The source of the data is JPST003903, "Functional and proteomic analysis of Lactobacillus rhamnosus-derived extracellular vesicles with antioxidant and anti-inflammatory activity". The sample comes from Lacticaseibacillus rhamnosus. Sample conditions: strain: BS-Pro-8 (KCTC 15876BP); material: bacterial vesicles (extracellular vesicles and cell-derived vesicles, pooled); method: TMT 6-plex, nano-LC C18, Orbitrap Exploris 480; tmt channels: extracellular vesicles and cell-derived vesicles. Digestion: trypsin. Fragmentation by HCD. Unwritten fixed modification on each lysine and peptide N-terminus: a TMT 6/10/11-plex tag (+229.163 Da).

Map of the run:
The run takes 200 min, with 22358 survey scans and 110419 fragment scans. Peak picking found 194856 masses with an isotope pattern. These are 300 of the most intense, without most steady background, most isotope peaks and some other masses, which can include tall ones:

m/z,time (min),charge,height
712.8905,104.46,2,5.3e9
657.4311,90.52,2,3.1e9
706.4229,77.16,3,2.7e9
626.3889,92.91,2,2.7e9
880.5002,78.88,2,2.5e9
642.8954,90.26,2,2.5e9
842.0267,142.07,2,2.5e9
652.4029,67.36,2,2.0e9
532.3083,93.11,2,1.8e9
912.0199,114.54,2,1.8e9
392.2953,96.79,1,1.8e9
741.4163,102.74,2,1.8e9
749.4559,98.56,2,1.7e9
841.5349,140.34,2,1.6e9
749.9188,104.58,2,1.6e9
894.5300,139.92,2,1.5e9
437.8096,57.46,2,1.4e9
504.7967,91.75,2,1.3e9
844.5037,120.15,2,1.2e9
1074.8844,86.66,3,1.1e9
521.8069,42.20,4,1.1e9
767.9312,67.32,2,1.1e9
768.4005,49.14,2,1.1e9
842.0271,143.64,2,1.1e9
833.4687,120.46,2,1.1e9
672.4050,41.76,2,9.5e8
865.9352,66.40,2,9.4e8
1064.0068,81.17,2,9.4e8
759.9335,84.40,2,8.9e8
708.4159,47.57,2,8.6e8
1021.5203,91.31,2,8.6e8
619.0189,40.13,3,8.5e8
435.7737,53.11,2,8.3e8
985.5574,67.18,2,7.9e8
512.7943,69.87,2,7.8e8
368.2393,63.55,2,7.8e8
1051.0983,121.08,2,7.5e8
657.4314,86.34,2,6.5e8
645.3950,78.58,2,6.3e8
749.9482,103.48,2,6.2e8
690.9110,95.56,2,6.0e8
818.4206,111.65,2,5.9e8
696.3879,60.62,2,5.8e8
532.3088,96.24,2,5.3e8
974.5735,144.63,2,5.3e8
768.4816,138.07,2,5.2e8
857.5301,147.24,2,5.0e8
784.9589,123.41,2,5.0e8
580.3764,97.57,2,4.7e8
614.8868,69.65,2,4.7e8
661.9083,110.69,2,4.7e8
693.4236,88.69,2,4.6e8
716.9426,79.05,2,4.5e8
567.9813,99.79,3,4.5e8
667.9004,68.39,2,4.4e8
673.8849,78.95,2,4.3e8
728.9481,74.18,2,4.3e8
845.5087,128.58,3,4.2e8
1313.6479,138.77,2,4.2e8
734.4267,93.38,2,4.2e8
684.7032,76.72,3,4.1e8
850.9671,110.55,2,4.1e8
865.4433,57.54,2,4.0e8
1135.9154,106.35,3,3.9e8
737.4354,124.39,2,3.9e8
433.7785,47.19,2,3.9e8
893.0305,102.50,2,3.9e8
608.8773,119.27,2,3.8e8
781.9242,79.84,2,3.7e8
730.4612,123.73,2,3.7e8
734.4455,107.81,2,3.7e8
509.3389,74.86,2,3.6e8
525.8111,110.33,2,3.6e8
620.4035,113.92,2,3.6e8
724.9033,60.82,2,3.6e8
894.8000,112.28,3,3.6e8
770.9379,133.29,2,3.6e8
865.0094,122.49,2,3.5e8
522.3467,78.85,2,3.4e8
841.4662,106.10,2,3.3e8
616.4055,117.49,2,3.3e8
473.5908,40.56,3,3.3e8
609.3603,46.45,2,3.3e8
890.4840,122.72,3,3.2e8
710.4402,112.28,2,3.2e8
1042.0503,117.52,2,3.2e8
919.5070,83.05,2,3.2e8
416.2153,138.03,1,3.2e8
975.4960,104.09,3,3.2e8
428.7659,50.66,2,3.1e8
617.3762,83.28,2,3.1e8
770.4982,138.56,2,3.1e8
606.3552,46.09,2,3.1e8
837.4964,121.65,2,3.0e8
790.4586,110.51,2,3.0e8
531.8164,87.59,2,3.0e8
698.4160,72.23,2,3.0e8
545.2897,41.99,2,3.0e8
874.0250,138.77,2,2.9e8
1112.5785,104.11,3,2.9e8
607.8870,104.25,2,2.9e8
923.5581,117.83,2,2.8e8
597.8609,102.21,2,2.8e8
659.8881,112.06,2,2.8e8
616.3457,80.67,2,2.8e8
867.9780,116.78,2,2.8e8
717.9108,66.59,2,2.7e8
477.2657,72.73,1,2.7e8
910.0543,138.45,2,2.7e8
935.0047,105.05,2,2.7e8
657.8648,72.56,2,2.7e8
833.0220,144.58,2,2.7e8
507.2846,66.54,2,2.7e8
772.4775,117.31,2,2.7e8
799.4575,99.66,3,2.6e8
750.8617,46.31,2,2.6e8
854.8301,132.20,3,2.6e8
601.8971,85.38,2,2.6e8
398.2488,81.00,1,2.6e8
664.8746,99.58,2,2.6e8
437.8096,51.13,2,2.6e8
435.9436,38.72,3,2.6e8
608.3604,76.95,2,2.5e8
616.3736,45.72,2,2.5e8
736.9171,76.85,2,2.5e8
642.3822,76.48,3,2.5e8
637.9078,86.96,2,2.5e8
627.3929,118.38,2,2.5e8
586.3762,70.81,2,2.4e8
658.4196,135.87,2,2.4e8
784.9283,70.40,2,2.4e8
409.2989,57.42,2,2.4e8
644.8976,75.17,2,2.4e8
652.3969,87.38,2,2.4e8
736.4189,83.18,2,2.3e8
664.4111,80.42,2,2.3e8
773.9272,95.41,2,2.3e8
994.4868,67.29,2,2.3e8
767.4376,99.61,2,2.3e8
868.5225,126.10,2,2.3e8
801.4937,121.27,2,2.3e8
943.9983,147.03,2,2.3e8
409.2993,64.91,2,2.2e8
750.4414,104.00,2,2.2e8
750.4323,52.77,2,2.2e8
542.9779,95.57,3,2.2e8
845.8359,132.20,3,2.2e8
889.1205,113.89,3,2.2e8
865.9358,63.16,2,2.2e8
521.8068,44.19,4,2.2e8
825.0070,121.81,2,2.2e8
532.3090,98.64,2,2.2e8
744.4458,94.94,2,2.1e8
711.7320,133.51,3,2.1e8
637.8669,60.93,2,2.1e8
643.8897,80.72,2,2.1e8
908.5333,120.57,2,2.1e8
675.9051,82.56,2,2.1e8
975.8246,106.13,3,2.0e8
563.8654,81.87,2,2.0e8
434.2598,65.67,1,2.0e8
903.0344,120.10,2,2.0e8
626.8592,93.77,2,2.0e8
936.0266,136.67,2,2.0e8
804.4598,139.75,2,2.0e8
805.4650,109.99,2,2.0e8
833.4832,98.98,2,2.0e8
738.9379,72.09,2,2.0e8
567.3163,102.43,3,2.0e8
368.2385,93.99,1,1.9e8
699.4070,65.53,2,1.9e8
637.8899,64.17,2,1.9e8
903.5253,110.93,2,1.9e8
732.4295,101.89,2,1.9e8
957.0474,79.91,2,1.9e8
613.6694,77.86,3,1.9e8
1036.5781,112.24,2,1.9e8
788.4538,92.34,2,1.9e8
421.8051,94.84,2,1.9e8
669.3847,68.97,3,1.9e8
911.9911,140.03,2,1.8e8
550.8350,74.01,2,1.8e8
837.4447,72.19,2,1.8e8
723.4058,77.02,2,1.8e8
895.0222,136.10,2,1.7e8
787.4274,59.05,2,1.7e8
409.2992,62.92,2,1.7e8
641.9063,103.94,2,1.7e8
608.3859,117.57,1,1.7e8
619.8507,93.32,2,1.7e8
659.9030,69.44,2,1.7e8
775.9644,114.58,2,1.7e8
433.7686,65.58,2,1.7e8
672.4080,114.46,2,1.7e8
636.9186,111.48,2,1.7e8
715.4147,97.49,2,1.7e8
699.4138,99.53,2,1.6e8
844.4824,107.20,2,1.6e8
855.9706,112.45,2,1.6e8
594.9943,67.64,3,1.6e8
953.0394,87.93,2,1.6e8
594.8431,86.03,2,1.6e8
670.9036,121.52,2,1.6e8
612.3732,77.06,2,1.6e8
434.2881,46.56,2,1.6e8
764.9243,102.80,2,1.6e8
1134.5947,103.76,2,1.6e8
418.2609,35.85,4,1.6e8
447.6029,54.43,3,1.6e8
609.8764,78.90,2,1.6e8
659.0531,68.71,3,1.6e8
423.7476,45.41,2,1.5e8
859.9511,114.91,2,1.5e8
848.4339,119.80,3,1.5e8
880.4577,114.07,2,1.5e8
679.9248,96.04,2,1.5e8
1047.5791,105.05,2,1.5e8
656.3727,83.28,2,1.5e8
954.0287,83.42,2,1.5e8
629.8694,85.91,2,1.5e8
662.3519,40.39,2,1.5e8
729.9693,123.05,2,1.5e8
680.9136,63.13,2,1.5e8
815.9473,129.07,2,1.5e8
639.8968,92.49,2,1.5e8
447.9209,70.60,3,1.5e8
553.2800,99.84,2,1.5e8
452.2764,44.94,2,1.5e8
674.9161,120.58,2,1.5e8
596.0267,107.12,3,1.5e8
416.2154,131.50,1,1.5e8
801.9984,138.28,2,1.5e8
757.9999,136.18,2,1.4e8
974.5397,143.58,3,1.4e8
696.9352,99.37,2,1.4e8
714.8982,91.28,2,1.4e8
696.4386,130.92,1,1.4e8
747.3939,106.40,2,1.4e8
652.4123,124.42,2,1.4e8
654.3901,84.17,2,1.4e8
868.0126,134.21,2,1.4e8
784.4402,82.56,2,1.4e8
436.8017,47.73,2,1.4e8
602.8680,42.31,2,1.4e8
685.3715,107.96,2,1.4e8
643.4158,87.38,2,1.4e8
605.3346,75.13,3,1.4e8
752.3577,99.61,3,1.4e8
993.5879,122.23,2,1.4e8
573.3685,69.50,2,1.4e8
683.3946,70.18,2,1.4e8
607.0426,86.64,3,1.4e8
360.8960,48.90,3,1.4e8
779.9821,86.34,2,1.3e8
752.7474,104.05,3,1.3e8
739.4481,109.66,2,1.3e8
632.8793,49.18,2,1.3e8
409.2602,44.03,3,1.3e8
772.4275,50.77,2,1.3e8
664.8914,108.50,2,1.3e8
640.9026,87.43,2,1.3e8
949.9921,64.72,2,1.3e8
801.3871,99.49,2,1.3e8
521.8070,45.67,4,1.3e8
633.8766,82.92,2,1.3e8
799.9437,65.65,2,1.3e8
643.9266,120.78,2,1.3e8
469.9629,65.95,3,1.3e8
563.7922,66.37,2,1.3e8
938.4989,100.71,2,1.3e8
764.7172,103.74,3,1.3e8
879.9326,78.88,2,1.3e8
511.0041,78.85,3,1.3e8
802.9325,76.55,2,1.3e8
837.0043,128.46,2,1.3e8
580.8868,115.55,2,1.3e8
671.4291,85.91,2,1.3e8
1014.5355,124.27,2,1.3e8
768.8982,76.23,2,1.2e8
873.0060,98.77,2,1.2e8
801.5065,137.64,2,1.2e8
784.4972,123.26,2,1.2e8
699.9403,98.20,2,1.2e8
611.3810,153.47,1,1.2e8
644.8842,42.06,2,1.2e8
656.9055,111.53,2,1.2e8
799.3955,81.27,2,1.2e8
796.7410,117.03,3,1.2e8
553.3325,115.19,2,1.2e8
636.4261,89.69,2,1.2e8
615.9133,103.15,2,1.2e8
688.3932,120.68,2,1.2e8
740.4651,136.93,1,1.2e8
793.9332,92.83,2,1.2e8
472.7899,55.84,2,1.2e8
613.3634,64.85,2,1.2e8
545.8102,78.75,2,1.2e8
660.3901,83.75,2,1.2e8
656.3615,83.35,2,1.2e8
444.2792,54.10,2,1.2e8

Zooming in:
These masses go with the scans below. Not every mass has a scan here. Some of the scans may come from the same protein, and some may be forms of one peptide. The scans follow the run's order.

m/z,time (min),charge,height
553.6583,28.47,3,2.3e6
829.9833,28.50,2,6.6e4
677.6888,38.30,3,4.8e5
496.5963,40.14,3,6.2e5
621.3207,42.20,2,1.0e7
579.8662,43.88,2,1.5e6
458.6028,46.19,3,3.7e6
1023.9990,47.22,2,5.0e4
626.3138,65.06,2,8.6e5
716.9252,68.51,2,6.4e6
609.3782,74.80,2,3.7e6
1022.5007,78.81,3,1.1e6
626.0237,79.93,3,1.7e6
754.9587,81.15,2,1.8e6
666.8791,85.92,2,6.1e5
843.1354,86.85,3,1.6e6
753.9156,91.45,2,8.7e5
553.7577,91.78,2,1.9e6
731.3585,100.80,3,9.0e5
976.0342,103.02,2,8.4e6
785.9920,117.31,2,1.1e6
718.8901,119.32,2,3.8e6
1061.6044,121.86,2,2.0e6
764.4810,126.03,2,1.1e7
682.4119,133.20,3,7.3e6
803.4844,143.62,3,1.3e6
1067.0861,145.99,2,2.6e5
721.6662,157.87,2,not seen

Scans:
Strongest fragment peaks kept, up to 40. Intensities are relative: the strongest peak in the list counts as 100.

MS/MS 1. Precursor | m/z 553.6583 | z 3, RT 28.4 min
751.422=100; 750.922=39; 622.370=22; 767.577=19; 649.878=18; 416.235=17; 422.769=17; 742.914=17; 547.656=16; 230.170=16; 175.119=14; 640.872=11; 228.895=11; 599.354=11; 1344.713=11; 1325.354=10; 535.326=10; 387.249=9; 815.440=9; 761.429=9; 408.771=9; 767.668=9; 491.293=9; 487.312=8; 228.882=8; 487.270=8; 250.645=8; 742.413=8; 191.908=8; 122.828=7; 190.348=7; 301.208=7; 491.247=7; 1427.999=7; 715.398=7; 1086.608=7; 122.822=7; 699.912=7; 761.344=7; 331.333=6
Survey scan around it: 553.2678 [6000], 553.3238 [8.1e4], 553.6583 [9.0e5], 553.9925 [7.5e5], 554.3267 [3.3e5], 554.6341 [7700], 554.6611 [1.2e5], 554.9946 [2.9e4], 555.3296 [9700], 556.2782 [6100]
Fragment annotation:
- y1, 175.12
- y7, 815.44
- y9++, 622.37
- b1, 301.21
- b2, 416.24
- b3++, 387.25
- b4++, 422.77
- b6++, 535.33
- b7++, 599.35
- b8++, 649.88
- b8-H2O++, 640.87
- precursor-H2O+++, 547.66
- cleaved tag, 230.17
What it could be:
1) ADKAPQQTVSR | confident, 99%
Protein: Pyruvate dehydrogenase E1 component subunit alpha (pdhA, A0A171J9C0)

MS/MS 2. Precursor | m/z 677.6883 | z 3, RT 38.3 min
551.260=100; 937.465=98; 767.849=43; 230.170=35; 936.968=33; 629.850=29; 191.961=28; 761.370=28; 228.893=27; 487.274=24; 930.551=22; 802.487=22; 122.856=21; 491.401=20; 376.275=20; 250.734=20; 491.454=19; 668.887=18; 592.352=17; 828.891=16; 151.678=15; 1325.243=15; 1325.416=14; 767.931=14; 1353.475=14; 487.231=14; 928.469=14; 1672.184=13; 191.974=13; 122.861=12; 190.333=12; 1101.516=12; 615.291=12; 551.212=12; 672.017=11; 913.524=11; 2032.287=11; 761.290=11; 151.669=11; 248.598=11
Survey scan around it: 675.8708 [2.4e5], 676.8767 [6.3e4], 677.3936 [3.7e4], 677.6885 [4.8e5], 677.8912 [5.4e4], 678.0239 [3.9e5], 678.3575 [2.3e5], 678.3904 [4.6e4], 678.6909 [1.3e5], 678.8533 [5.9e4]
Fragment annotation:
- y1, 376.28
- y3, 592.35
- y5, 802.49
- y6, 930.55
- y9++, 629.85
- b8, 1101.52
- b8++, 551.26
- b9++, 615.29
- y6-NH3, 913.52
- precursor-NH3+++, 672.02
- cleaved tag, 230.17
What it could be:
1) DNQADRGDQPLSEK | probable, 90%
Protein: Threonine/serine exporter family protein (BWR10_11420, A0A179ZAT1)

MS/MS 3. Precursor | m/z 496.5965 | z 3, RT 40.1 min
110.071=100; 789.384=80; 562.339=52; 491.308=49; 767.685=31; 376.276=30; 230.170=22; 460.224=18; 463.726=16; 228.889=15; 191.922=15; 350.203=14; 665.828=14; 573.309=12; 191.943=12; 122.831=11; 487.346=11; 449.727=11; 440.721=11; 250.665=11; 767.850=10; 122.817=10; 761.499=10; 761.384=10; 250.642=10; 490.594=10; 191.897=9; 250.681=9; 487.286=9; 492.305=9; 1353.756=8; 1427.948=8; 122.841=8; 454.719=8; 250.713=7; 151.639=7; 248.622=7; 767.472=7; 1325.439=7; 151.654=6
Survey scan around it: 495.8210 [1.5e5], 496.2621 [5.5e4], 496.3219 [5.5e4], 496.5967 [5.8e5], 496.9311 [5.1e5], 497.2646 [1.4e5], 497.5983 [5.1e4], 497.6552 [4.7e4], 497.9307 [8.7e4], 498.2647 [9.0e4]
Fragment annotation:
- y1, 376.28
- y2, 491.31
- y3, 562.34
- y4++, 350.20
- b2, 460.22
- b3, 573.31
- b5, 789.38
- b6++, 463.73
- y6-NH3++, 449.73
- b6-H2O++, 454.72
- a5, 761.38
- precursor-H2O+++, 490.59
- immonium H, 110.07
- cleaved tag, 230.17
What it could be:
1) DDITDHADK | probable, 95%
Protein: Hsp20/alpha crystallin family protein (BWR10_03085, A0A2A5L8N0)

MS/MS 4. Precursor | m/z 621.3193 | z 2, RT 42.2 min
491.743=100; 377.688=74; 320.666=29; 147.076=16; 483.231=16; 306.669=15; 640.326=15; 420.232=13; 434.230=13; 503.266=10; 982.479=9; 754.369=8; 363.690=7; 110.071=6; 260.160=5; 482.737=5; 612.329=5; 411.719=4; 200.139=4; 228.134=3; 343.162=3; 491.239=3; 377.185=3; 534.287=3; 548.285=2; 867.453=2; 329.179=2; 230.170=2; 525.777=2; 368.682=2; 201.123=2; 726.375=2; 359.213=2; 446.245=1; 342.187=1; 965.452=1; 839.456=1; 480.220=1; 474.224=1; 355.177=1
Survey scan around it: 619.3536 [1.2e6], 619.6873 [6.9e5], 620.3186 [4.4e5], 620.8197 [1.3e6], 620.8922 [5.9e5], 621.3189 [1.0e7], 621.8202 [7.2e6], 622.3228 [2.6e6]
Fragment annotation:
- y1, 147.08
- y2, 260.16
- b1, 359.21
- b2, 446.25
- b3, 503.27
- b4, 640.33
- b4++, 320.67
- b5, 754.37
- b5++, 377.69
- b6, 867.45
- b6++, 434.23
- b7, 982.48
- b7++, 491.74
- b8++, 548.29
- b5-H2O++, 368.68
- b7-NH3, 965.45
- b7-H2O++, 482.74
- b7-NH3++, 483.23
- a4, 612.33
- a5, 726.38
- a6, 839.46
- int. NI-CO, 200.14
- int. NI, 228.13
- int. NID, 343.16
- int. HNID, 480.22
- immonium H, 110.07
- cleaved tag, 230.17
What it could be:
1) ESGHNIDIQ | confident, 99%
Protein: Hsp20/alpha crystallin family protein (BWR10_03085, A0A2A5L8N0)

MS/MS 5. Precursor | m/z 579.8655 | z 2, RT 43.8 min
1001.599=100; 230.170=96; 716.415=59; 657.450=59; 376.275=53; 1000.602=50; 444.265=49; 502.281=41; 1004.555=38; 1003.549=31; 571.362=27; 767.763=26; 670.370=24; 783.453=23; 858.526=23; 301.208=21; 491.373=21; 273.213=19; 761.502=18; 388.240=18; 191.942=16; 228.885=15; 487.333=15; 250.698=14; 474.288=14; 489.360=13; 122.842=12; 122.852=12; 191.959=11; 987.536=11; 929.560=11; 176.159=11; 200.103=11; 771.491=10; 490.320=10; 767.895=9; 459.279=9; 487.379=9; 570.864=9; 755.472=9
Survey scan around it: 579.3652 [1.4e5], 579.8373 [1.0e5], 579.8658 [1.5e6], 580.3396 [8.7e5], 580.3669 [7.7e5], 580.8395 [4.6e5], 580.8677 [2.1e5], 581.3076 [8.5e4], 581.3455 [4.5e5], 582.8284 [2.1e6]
Fragment annotation:
- y1, 376.28
- y2, 489.36
- y4, 657.45
- y5, 771.49
- y6, 858.53
- b1, 301.21
- b2, 388.24
- b3, 502.28
- b5, 670.37
- b6, 783.45
- a1, 273.21
- a3, 474.29
- precursor-H2O++, 570.86
- cleaved tag, 230.17
What it could be:
1) ASNPAIK | confident, 99%
Protein: HIT family protein (CYJ91_00570, A0AAP8LWI4)

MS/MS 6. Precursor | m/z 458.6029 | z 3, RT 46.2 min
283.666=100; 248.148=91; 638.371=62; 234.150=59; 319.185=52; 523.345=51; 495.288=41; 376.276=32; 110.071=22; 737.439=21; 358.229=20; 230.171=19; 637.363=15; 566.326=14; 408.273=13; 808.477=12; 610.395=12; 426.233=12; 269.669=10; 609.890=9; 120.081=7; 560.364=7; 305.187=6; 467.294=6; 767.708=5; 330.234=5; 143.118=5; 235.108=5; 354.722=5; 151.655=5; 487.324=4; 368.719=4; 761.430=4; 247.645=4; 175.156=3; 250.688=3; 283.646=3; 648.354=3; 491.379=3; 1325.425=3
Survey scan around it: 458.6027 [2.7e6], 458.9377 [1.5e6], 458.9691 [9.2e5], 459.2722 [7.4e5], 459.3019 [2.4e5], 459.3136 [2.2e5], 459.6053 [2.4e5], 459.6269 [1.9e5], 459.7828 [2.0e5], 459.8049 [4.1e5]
Fragment annotation:
- y1, 376.28
- y2, 523.35
- y3, 638.37
- y4, 737.44
- y5, 808.48
- b1, 358.23
- b2, 495.29
- b2++, 248.15
- b3, 566.33
- b3++, 283.67
- b4, 637.36
- b4++, 319.19
- b5++, 368.72
- b6++, 426.23
- a1, 330.23
- a2, 467.29
- immonium H, 110.07
- immonium F, 120.08
- cleaved tag, 230.17
What it could be:
1) QHAAVDFK | confident, 99%
Protein: Pyruvate dehydrogenase E1 component subunit alpha (pdhA, A0A171J9C0)

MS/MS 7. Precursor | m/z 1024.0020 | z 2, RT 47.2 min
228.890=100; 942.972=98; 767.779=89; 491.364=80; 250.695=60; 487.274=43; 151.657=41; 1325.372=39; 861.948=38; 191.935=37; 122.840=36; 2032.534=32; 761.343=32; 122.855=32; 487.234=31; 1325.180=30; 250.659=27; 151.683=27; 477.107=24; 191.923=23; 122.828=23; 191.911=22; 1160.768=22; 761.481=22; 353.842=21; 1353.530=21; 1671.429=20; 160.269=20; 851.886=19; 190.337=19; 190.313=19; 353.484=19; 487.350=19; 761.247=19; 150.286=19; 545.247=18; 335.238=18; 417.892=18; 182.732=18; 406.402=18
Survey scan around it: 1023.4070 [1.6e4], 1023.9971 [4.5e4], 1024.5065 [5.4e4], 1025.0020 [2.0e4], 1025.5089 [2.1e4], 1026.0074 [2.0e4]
Fragment annotation: none
What it could be: no confident match

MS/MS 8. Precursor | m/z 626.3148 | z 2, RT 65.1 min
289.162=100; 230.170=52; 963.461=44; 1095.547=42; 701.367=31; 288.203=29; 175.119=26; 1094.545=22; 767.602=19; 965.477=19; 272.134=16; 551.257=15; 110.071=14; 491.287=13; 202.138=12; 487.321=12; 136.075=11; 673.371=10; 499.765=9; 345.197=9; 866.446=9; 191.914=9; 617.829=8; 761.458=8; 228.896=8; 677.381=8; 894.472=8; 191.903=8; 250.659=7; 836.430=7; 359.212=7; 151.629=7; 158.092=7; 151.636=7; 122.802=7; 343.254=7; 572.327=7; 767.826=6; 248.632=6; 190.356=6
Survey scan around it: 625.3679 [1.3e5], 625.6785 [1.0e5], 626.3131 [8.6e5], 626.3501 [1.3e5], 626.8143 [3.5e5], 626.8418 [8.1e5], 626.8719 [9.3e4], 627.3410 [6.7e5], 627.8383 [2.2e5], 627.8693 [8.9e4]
Fragment annotation: none
What it could be: no confident match
Some peaks fit a peptide that may have been co-isolated: ENVTYELR, 2+, precursor 626.84. Ions: y1 175.12, y2 288.20, b3 572.33, b4 673.37, b5 836.43, y7 894.47, b6 965.48

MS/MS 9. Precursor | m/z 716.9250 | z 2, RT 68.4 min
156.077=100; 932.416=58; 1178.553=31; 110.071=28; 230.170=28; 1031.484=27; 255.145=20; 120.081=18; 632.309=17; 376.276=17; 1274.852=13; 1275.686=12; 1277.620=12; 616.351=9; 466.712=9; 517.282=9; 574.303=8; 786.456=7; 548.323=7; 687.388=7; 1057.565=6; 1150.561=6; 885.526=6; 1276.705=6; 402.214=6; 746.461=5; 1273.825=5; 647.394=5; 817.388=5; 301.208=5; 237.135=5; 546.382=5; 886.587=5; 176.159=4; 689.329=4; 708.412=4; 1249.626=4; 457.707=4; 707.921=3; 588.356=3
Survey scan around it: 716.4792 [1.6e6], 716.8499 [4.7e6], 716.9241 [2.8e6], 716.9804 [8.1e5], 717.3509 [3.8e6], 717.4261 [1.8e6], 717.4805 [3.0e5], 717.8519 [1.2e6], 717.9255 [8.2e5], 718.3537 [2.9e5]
Fragment annotation:
- y1, 376.28
- y3, 548.32
- y4, 647.39
- y5, 746.46
- b3, 574.30
- b4, 687.39
- b5, 786.46
- b6, 885.53
- b8, 1057.57
- precursor-H2O++, 707.92
- precursor-NH3++, 708.41
- cleaved tag, 230.17
What it could be:
1) SQEIVVGDK | probable, 90%
Protein: DUF2187 domain-containing protein (BWR10_11290, A0A0D6U6E4)

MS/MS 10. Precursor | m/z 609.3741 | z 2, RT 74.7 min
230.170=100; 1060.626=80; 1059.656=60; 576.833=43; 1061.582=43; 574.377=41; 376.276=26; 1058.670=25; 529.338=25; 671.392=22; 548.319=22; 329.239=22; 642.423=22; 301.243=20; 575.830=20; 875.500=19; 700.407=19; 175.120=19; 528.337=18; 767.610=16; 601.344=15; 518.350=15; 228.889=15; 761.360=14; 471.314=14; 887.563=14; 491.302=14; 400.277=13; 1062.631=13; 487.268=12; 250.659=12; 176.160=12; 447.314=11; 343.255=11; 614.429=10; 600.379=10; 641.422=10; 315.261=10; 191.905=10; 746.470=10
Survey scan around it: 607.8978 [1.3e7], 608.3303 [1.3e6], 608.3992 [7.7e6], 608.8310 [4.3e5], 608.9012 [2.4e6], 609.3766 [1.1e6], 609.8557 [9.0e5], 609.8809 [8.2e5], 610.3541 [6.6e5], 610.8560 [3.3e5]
Fragment annotation:
- y1, 376.28
- y2, 447.31
- y3, 518.35
- y5, 746.47
- y6, 875.50
- b1, 343.26
- b3, 601.34
- b4, 700.41
- a1, 315.26
- precursor-H2O++, 600.38
- cleaved tag, 230.17
What it could be:
1) LEEVAAK | probable, 90%
Protein: HIT family protein (CYJ91_00570, A0AAP8LWI4)
Likely also present: VAAGIPTK, 2+, precursor 607.90. Ions: b2 400.28, b3 471.31, b4 528.34, y3 574.38, b5 641.42

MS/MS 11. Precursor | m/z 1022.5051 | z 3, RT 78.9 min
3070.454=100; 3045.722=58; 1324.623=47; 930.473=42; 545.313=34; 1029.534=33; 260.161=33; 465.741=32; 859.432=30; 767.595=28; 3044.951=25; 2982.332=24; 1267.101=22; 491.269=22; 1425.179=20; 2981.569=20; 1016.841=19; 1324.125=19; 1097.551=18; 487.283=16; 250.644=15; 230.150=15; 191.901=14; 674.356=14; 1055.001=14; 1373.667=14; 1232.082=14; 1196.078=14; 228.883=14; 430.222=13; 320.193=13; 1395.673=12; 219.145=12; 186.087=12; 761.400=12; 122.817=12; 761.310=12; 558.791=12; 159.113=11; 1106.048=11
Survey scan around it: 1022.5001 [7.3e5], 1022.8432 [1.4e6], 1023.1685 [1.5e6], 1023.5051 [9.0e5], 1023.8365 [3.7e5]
Fragment annotation: none
What it could be: no confident match

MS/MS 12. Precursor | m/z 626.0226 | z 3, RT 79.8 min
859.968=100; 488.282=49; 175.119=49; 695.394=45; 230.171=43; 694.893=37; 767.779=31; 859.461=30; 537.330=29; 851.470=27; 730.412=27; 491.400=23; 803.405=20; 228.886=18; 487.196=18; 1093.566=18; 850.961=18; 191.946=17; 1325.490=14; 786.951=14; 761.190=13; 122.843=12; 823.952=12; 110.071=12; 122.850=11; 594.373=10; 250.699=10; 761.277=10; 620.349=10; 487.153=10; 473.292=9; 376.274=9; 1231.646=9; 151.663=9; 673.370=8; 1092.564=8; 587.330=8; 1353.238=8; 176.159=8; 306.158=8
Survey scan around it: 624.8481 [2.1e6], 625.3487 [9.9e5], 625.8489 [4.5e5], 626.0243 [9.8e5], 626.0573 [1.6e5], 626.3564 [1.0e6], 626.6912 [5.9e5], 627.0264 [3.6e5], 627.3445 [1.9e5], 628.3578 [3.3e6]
Fragment annotation:
- y1, 175.12
- y4, 488.28
- y7++, 537.33
- b3, 473.29
- b4, 587.33
- b6, 803.41
- b9++, 694.89
- b10++, 730.41
- b11++, 786.95
- b12++, 851.47
- precursor-NH3+++, 620.35
- cleaved tag, 230.17
- b9++ isotope, 695.39
What it could be:
1) SGVNTDKLDALER | confident, 99%
Protein: Threonine/serine exporter family protein (BWR10_11420, A0A179ZAT1)

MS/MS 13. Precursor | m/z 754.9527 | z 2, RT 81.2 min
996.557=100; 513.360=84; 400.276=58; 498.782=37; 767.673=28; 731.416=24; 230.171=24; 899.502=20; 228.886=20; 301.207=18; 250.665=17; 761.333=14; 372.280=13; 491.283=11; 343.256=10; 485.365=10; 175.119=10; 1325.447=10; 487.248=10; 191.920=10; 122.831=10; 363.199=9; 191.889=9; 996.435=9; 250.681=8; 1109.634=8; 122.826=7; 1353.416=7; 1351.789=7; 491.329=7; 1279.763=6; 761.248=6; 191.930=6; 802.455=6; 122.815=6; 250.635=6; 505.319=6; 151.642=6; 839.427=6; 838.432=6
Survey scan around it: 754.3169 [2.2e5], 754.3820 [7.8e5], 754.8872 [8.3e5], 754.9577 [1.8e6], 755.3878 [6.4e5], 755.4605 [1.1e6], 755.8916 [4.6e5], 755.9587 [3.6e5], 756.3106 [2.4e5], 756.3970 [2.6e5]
Fragment annotation:
- y2, 505.32
- y4, 731.42
- y5, 802.46
- y6, 899.50
- y7, 996.56
- y7++, 498.78
- y8, 1109.63
- b1, 301.21
- b2, 400.28
- b3, 513.36
- a2, 372.28
- a3, 485.37
- cleaved tag, 230.17
What it could be:
1) AVIPPAPEEK | probable, 85%
Protein: DUF2187 domain-containing protein (BWR10_11290, A0A0D6U6E4)

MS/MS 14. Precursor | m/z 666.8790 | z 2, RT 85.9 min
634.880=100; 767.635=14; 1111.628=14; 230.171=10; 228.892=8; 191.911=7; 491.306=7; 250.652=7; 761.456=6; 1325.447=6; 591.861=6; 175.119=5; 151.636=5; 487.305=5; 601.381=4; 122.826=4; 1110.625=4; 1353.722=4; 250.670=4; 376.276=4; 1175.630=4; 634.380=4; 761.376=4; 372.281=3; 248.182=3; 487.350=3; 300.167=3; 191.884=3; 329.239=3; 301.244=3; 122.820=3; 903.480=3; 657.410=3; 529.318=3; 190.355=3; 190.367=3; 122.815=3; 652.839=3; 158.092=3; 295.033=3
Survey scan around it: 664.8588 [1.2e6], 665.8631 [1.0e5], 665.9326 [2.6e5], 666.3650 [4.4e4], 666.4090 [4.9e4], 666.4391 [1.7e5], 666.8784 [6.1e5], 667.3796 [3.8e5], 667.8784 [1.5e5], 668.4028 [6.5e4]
Fragment annotation:
- y1, 175.12
- y7, 657.41
- b3, 529.32
- b7, 903.48
- y1-NH3, 158.09
- y3-NH3, 300.17
- a2, 372.28
- precursor-CH4SO++, 634.88
- cleaved tag, 230.17
What it could be:
1) GLEM(+15.99)GLGIAAR | probable, 85%
Protein: Threonine/serine exporter family protein (BWR10_11420, A0A179ZAT1)

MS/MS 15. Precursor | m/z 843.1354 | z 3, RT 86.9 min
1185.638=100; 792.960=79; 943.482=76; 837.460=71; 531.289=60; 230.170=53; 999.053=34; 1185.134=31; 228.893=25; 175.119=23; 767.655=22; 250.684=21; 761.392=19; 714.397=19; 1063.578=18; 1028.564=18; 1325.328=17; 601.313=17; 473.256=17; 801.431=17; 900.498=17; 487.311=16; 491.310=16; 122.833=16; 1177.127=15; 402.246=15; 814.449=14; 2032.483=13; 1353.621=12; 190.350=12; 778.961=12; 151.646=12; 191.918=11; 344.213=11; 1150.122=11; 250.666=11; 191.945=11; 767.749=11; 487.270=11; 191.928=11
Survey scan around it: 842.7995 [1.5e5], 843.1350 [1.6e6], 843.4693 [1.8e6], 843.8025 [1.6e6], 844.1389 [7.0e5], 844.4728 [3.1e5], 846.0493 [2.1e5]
Fragment annotation:
- y1, 175.12
- y3, 402.25
- y4, 531.29
- y8, 943.48
- y12++, 814.45
- b1, 344.21
- b2, 473.26
- b3, 601.31
- b4, 714.40
- b5, 801.43
- b6, 900.50
- b7, 1028.56
- b10++, 792.96
- b14++, 999.05
- b15++, 1063.58
- precursor-NH3+++, 837.46
- cleaved tag, 230.17
What it could be:
1) NEQLSVQQAKPSLDEINR | confident, 99%
Protein: Divalent metal cation transporter MntH (CYJ91_08945, A0AAP8J162)

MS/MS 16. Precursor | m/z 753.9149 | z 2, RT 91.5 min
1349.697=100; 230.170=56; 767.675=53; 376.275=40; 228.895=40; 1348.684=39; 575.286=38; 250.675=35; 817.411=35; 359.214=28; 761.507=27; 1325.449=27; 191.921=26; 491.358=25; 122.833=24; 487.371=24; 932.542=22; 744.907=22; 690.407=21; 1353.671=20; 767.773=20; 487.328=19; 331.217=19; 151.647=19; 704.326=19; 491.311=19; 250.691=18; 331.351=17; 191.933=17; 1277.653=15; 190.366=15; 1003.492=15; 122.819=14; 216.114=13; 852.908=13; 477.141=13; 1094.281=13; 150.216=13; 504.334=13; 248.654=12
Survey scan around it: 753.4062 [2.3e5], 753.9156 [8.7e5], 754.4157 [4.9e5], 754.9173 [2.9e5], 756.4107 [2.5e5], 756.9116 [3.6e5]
Fragment annotation:
- y1, 376.28
- y2, 504.33
- y3, 690.41
- y5, 932.54
- b1, 359.21
- b3, 575.29
- b4, 704.33
- b5, 817.41
- b6, 1003.49
- a1, 331.22
- precursor-H2O++, 744.91
- cleaved tag, 230.17
What it could be:
1) ETDELWQK | confident, 99%
Protein: Pyruvate dehydrogenase E1 component subunit alpha (pdhA, A0A171J9C0)

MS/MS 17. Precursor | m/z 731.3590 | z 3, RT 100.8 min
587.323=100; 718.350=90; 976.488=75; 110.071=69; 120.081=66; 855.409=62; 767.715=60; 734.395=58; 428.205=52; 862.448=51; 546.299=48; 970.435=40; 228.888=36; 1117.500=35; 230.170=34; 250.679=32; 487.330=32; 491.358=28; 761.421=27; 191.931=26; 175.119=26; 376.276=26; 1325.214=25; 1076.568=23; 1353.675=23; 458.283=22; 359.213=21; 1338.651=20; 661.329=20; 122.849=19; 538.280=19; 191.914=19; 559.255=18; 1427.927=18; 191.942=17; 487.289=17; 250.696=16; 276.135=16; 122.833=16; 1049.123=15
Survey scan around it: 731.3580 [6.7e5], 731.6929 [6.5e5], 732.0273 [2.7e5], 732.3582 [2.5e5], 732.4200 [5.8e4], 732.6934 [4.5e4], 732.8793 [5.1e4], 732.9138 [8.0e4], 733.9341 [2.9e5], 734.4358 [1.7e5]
Fragment annotation:
- y1, 175.12
- y5, 546.30
- y6, 661.33
- y7, 718.35
- y8, 855.41
- y8++, 428.21
- y9, 970.44
- y10, 1117.50
- y10++, 559.26
- b1, 359.21
- b2, 458.28
- b3, 587.32
- b4, 734.40
- b5, 862.45
- b6, 976.49
- int. FQ, 276.14
- immonium H, 110.07
- immonium F, 120.08
- cleaved tag, 230.17
What it could be:
1) EVEFQNVFDHGDSVANR | confident, 99%
Protein: Ribonuclease P protein component (rnpA, A0AB74I9F7)

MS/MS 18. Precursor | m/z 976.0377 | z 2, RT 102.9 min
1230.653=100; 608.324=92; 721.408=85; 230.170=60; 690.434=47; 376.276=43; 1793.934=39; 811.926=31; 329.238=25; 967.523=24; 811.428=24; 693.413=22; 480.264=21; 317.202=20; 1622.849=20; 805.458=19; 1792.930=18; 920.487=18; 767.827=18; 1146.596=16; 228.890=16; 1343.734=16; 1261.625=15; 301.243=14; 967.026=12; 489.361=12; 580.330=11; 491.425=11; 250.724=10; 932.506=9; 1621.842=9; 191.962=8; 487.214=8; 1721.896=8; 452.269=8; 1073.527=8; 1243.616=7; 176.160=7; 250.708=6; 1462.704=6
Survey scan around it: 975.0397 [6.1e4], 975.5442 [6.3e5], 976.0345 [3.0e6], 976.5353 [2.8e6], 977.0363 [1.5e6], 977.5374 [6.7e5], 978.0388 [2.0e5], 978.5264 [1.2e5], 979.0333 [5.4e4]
Fragment annotation:
- y1, 376.28
- y2, 489.36
- y4, 690.43
- y5, 805.46
- y6, 920.49
- y9, 1230.65
- y10, 1343.73
- b1, 317.20
- b2, 480.26
- b3, 608.32
- b4, 721.41
- b6, 932.51
- b8, 1146.60
- b9, 1261.63
- b11, 1462.70
- b9-H2O, 1243.62
- a2, 452.27
- a3, 580.33
- a4, 693.41
- precursor-H2O++, 967.03
- precursor-NH3++, 967.52
- cleaved tag, 230.17
What it could be:
1) SYQLPNVDDSNIK | confident, 99%
Protein: Hsp20/alpha crystallin family protein (BWR10_03085, A0A2A5L8N0)

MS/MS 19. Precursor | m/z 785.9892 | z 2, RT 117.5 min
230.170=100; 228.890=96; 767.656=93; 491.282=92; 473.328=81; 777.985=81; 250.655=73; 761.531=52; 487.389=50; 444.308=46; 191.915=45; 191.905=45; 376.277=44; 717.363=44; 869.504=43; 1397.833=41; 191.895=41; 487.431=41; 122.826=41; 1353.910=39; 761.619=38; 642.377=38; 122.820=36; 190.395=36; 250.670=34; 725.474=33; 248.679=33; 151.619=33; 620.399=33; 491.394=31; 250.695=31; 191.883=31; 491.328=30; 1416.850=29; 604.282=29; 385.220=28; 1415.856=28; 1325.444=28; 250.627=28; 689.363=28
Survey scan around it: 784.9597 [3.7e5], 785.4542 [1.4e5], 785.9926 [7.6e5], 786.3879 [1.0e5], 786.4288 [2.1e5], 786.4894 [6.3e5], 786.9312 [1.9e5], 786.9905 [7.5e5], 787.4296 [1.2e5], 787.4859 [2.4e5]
Fragment annotation: none
What it could be: unknown

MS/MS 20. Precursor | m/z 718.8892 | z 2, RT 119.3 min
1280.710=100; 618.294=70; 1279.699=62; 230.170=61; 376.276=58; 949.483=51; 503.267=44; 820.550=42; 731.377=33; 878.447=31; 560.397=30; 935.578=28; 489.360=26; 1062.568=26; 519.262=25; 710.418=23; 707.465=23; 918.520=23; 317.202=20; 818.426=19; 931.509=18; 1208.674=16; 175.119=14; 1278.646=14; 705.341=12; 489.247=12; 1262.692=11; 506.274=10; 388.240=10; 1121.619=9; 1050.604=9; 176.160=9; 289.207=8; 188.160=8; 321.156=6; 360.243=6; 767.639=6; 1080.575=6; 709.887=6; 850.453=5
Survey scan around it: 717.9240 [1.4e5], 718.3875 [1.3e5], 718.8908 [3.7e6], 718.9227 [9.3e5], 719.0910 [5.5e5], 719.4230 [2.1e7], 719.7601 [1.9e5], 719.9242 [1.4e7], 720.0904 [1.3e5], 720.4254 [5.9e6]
Fragment annotation:
- y1, 175.12
- y4, 506.27
- y7, 918.52
- b1, 317.20
- b3, 519.26
- b4, 705.34
- b5, 818.43
- b6, 931.51
- y2-NH3, 321.16
- y4-NH3, 489.25
- a1, 289.21
- precursor-H2O++, 709.89
- cleaved tag, 230.17
What it could be:
1) SSDWLLPAYR | confident, 99%
Protein: Pyruvate dehydrogenase E1 component subunit alpha (pdhA, A0A171J9C0)
Likely also present: SADDLFAIK, 2+, precursor 719.42. Ions: y1 376.28, b2 388.24, y2 489.36, b3 503.27, y3 560.40, b4 618.29, y4 707.47, b5 731.38, y5 820.55, b6 878.45, y6 935.58, b7 949.48, y7 1050.60, b8 1062.57

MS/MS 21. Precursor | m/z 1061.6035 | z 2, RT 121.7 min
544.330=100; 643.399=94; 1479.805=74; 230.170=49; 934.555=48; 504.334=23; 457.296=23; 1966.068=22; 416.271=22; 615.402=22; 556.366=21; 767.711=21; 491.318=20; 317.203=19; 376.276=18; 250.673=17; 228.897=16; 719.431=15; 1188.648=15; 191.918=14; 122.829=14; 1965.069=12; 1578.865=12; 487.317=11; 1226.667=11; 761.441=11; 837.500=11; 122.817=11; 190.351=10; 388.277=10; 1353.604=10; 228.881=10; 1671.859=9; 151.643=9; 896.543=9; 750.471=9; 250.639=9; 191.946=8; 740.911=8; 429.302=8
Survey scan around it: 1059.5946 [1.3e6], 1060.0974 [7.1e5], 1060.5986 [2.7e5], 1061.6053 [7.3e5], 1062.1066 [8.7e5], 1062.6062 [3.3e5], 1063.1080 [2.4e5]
Fragment annotation:
- y1, 376.28
- y2, 504.33
- y4, 750.47
- y5, 837.50
- y6, 934.56
- y8, 1226.67
- y11, 1479.81
- y12, 1578.87
- b1, 317.20
- b2, 416.27
- b3, 544.33
- b4, 643.40
- b7, 896.54
- b9, 1188.65
- a2, 388.28
- a4, 615.40
- cleaved tag, 230.17
What it could be:
1) SVQVPGVYEPSFVQK | confident, 99%
Protein: Divalent metal cation transporter MntH (CYJ91_08945, A0AAP8J162)

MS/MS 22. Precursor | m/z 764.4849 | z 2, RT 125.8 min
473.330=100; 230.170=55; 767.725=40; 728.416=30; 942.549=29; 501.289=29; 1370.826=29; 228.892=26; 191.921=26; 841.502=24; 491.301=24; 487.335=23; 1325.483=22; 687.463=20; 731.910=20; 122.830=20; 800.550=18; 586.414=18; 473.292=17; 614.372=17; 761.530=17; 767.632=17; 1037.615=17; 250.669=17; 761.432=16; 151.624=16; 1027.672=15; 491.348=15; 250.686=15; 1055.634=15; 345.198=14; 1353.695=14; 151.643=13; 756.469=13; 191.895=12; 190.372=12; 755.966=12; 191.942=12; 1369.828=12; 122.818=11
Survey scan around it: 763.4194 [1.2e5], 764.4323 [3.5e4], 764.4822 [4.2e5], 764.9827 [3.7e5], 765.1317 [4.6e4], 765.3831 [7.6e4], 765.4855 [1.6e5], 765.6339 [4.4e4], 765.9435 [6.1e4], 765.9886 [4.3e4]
Fragment annotation:
- y2, 473.33
- y3, 586.41
- y4, 687.46
- y5, 800.55
- y7, 1027.67
- b1, 345.20
- b3, 501.29
- b4, 614.37
- b5, 728.42
- b6, 841.50
- b7, 942.55
- b8, 1055.63
- b8-H2O, 1037.62
- a3, 473.29
- precursor-NH3++, 755.97
- cleaved tag, 230.17
- precursor-NH3++ isotope, 756.47
What it could be:
1) DGVLNITLPK | confident, 99%
Protein: Hsp20/alpha crystallin family protein (BWR10_03085, A0A2A5L8N0)

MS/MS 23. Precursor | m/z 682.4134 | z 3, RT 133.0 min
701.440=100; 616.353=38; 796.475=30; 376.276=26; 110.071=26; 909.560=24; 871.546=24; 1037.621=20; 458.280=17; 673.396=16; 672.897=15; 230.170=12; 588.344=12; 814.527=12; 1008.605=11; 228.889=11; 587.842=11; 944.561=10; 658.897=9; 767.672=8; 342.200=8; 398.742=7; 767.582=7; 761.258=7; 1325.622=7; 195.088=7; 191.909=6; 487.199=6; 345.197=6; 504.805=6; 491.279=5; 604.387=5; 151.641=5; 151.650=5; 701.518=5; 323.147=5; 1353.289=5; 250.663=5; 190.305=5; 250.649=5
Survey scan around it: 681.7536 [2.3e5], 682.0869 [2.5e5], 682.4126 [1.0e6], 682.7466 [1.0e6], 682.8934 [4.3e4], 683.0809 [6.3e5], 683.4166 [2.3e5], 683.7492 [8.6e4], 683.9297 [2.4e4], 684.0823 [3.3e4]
Fragment annotation:
- y1, 376.28
- y3, 604.39
- y4, 701.44
- y5, 814.53
- y6, 871.55
- y7, 1008.61
- y7++, 504.81
- b1, 345.20
- b2, 458.28
- b5, 796.48
- b6, 909.56
- b7, 1037.62
- b8++, 587.84
- b9++, 616.35
- b10++, 672.90
- int. HG, 195.09
- int. QHG, 323.15
- immonium H, 110.07
- cleaved tag, 230.17
- b8++ isotope, 588.34
- b10++ isotope, 673.40
What it could be:
1) DLPQLIQHGLPLDK | confident, 99%
Protein: Pyruvate dehydrogenase E1 component subunit alpha (pdhA, A0A171J9C0)

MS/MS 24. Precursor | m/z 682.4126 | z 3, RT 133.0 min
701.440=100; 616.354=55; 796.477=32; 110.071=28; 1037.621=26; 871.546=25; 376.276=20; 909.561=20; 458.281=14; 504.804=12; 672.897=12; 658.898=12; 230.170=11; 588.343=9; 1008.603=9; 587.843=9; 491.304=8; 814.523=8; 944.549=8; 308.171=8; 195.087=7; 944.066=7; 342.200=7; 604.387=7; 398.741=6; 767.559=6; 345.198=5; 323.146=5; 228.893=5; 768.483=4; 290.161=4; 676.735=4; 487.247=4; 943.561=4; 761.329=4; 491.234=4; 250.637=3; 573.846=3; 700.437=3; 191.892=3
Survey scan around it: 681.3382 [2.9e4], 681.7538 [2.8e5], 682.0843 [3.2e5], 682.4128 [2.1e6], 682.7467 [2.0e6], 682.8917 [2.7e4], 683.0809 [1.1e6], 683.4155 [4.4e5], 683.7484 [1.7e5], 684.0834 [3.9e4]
Same precursor as scan 23 and at about the same time. Recurring here: scan 23's b10++, y1, y3, y4, y5, y6, y7 and y7++.
Fragment annotation:
- y1, 376.28
- y2, 491.30
- y3, 604.39
- y4, 701.44
- y5, 814.52
- y6, 871.55
- y7, 1008.60
- y7++, 504.80
- b1, 345.20
- b2, 458.28
- b5, 796.48
- b6, 909.56
- b7, 1037.62
- b8++, 587.84
- b9++, 616.35
- b10++, 672.90
- a5, 768.48
- precursor-NH3+++, 676.74
- int. HG, 195.09
- int. HGL, 308.17
- int. QHG, 323.15
- immonium H, 110.07
- cleaved tag, 230.17
- b8++ isotope, 588.34
What it could be:
1) DLPQLIQHGLPLDK | confident, 99%
Protein: Pyruvate dehydrogenase E1 component subunit alpha (pdhA, A0A171J9C0)

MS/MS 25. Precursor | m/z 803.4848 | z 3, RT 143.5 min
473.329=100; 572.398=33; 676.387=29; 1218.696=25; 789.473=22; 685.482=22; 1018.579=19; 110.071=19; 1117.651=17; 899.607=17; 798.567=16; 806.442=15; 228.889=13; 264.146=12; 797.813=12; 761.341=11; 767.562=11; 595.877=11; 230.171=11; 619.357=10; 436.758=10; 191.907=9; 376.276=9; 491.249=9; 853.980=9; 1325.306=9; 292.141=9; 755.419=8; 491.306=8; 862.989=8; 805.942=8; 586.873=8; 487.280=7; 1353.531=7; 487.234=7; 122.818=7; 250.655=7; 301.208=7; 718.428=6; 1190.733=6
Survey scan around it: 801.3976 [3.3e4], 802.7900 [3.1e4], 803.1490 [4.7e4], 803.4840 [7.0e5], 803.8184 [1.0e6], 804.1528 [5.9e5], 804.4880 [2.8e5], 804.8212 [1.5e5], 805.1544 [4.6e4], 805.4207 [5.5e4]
Fragment annotation:
- y1, 376.28
- y2, 473.33
- y3, 572.40
- y4, 685.48
- y5, 798.57
- y6, 899.61
- y9++, 595.88
- b1, 301.21
- b4, 676.39
- b5, 789.47
- b7, 1018.58
- b8, 1117.65
- b9, 1218.70
- b12++, 755.42
- b13++, 805.94
- y9-H2O++, 586.87
- precursor-NH3+++, 797.81
- int. PGH, 292.14
- int. PGHTLI, 619.36
- immonium H, 110.07
- cleaved tag, 230.17
What it could be:
1) AFLDITQVTPGHTLIVPK | confident, 99%
Protein: HIT family protein (CYJ91_00570, A0AAP8LWI4)

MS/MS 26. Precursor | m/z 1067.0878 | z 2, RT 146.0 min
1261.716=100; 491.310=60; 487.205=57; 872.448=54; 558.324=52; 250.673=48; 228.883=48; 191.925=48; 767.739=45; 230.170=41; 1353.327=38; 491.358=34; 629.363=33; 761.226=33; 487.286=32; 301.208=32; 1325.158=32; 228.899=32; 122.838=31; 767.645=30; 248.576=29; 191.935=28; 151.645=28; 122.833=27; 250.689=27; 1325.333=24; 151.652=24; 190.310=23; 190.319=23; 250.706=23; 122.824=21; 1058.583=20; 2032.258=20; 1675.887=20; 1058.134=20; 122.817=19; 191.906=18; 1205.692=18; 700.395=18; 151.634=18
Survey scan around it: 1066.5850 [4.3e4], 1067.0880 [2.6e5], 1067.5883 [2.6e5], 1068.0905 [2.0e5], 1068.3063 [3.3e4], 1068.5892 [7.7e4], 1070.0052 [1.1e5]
Fragment annotation:
- y11, 1261.72
- b1, 301.21
- b2, 487.29
- b3, 558.32
- b4, 629.36
- b5, 700.40
- b7, 872.45
- precursor-NH3++, 1058.58
- cleaved tag, 230.17
What it could be:
1) AWAAAGN(+0.98)GPVLIETLTYR | likely, 80%
Protein: Pyruvate dehydrogenase E1 component subunit alpha (pdhA, A0A171J9C0), if the peptide is right

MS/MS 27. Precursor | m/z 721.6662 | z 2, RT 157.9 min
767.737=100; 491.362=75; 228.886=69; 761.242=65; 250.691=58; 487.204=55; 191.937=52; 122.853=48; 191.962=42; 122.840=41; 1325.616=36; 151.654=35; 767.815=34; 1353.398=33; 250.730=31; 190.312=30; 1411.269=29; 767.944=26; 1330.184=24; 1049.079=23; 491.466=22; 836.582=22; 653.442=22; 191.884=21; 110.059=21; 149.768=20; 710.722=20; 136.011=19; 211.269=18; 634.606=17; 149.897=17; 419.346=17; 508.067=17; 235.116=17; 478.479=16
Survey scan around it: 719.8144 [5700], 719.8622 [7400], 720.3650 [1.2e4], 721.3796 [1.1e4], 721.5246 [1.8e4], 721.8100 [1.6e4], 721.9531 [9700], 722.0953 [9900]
Fragment annotation: none
What it could be: not identified

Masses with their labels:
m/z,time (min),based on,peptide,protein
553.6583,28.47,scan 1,ADKAPQQTVSR,pdhA
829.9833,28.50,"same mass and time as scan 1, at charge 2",ADKAPQQTVSR,pdhA
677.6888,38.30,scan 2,DNQADRGDQPLSEK,Threonine/serine exporter family protein (A0A179ZAT1)
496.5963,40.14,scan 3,DDITDHADK,Hsp20/alpha crystallin family protein (A0A2A5L8N0)
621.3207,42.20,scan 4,ESGHNIDIQ,Hsp20/alpha crystallin family protein (A0A2A5L8N0)
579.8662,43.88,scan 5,ASNPAIK,HIT family protein (A0AAP8LWI4)
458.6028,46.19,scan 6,QHAAVDFK,pdhA
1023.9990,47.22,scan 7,unassigned,-
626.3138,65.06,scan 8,unassigned,-
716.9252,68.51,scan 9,SQEIVVGDK,DUF2187 domain-containing protein (A0A0D6U6E4)
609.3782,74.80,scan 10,LEEVAAK,HIT family protein (A0AAP8LWI4)
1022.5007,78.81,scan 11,unassigned,-
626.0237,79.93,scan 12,SGVNTDKLDALER,Threonine/serine exporter family protein (A0A179ZAT1)
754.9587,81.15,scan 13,AVIPPAPEEK,DUF2187 domain-containing protein (A0A0D6U6E4)
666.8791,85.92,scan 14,GLEM(+15.99)GLGIAAR,Threonine/serine exporter family protein (A0A179ZAT1)
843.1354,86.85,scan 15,NEQLSVQQAKPSLDEINR,Divalent metal cation transporter MntH (A0AAP8J162)
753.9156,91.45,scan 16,ETDELWQK,pdhA
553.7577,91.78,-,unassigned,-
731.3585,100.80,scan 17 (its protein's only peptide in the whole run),EVEFQNVFDHGDSVANR,rnpA (rests on one peptide)
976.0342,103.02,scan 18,SYQLPNVDDSNIK,Hsp20/alpha crystallin family protein (A0A2A5L8N0)
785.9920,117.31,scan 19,unassigned,-
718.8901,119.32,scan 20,SSDWLLPAYR,pdhA
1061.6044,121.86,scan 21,SVQVPGVYEPSFVQK,Divalent metal cation transporter MntH (A0AAP8J162)
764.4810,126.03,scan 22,DGVLNITLPK,Hsp20/alpha crystallin family protein (A0A2A5L8N0)
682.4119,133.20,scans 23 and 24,DLPQLIQHGLPLDK,pdhA
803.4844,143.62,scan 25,AFLDITQVTPGHTLIVPK,HIT family protein (A0AAP8LWI4)
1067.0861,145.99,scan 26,AWAAAGN(+0.98)GPVLIETLTYR (uncertain),"pdhA, if the peptide is right"
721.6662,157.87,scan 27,unassigned,-

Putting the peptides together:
- Scans 1, 6, 16, 20, 23 and 24: 5 peptides of Pyruvate dehydrogenase E1 component subunit alpha (pdhA, A0A171J9C0). These scans cover residues 4-11, 96-119, 287-294 and 334-344 of its 370 residues. Scan 26 may belong here too.
- Scans 2, 12 and 14: 3 peptides of Threonine/serine exporter family protein (BWR10_11420, A0A179ZAT1). These scans cover residues 5-18, 109-121 and 224-234 of its 451 residues.
- Scans 3, 4, 18 and 22: 4 peptides of Hsp20/alpha crystallin family protein (BWR10_03085, A0A2A5L8N0). These scans cover residues 93-101, 118-130, 135-144 and 150-158 of its 158 residues.
- Scans 5, 10 and 25: 3 peptides of HIT family protein (CYJ91_00570, A0AAP8LWI4). These scans cover residues 27-44, 74-80 and 129-135 of its 142 residues.
- Scans 9 and 13: 2 peptides of DUF2187 domain-containing protein (BWR10_11290, A0A0D6U6E4). These scans cover residues 2-10 and 70-79 of its 85 residues.
- Scans 15 and 21: 2 peptides of Divalent metal cation transporter MntH (CYJ91_08945, A0AAP8J162). These scans cover residues 5-37 of its 451 residues.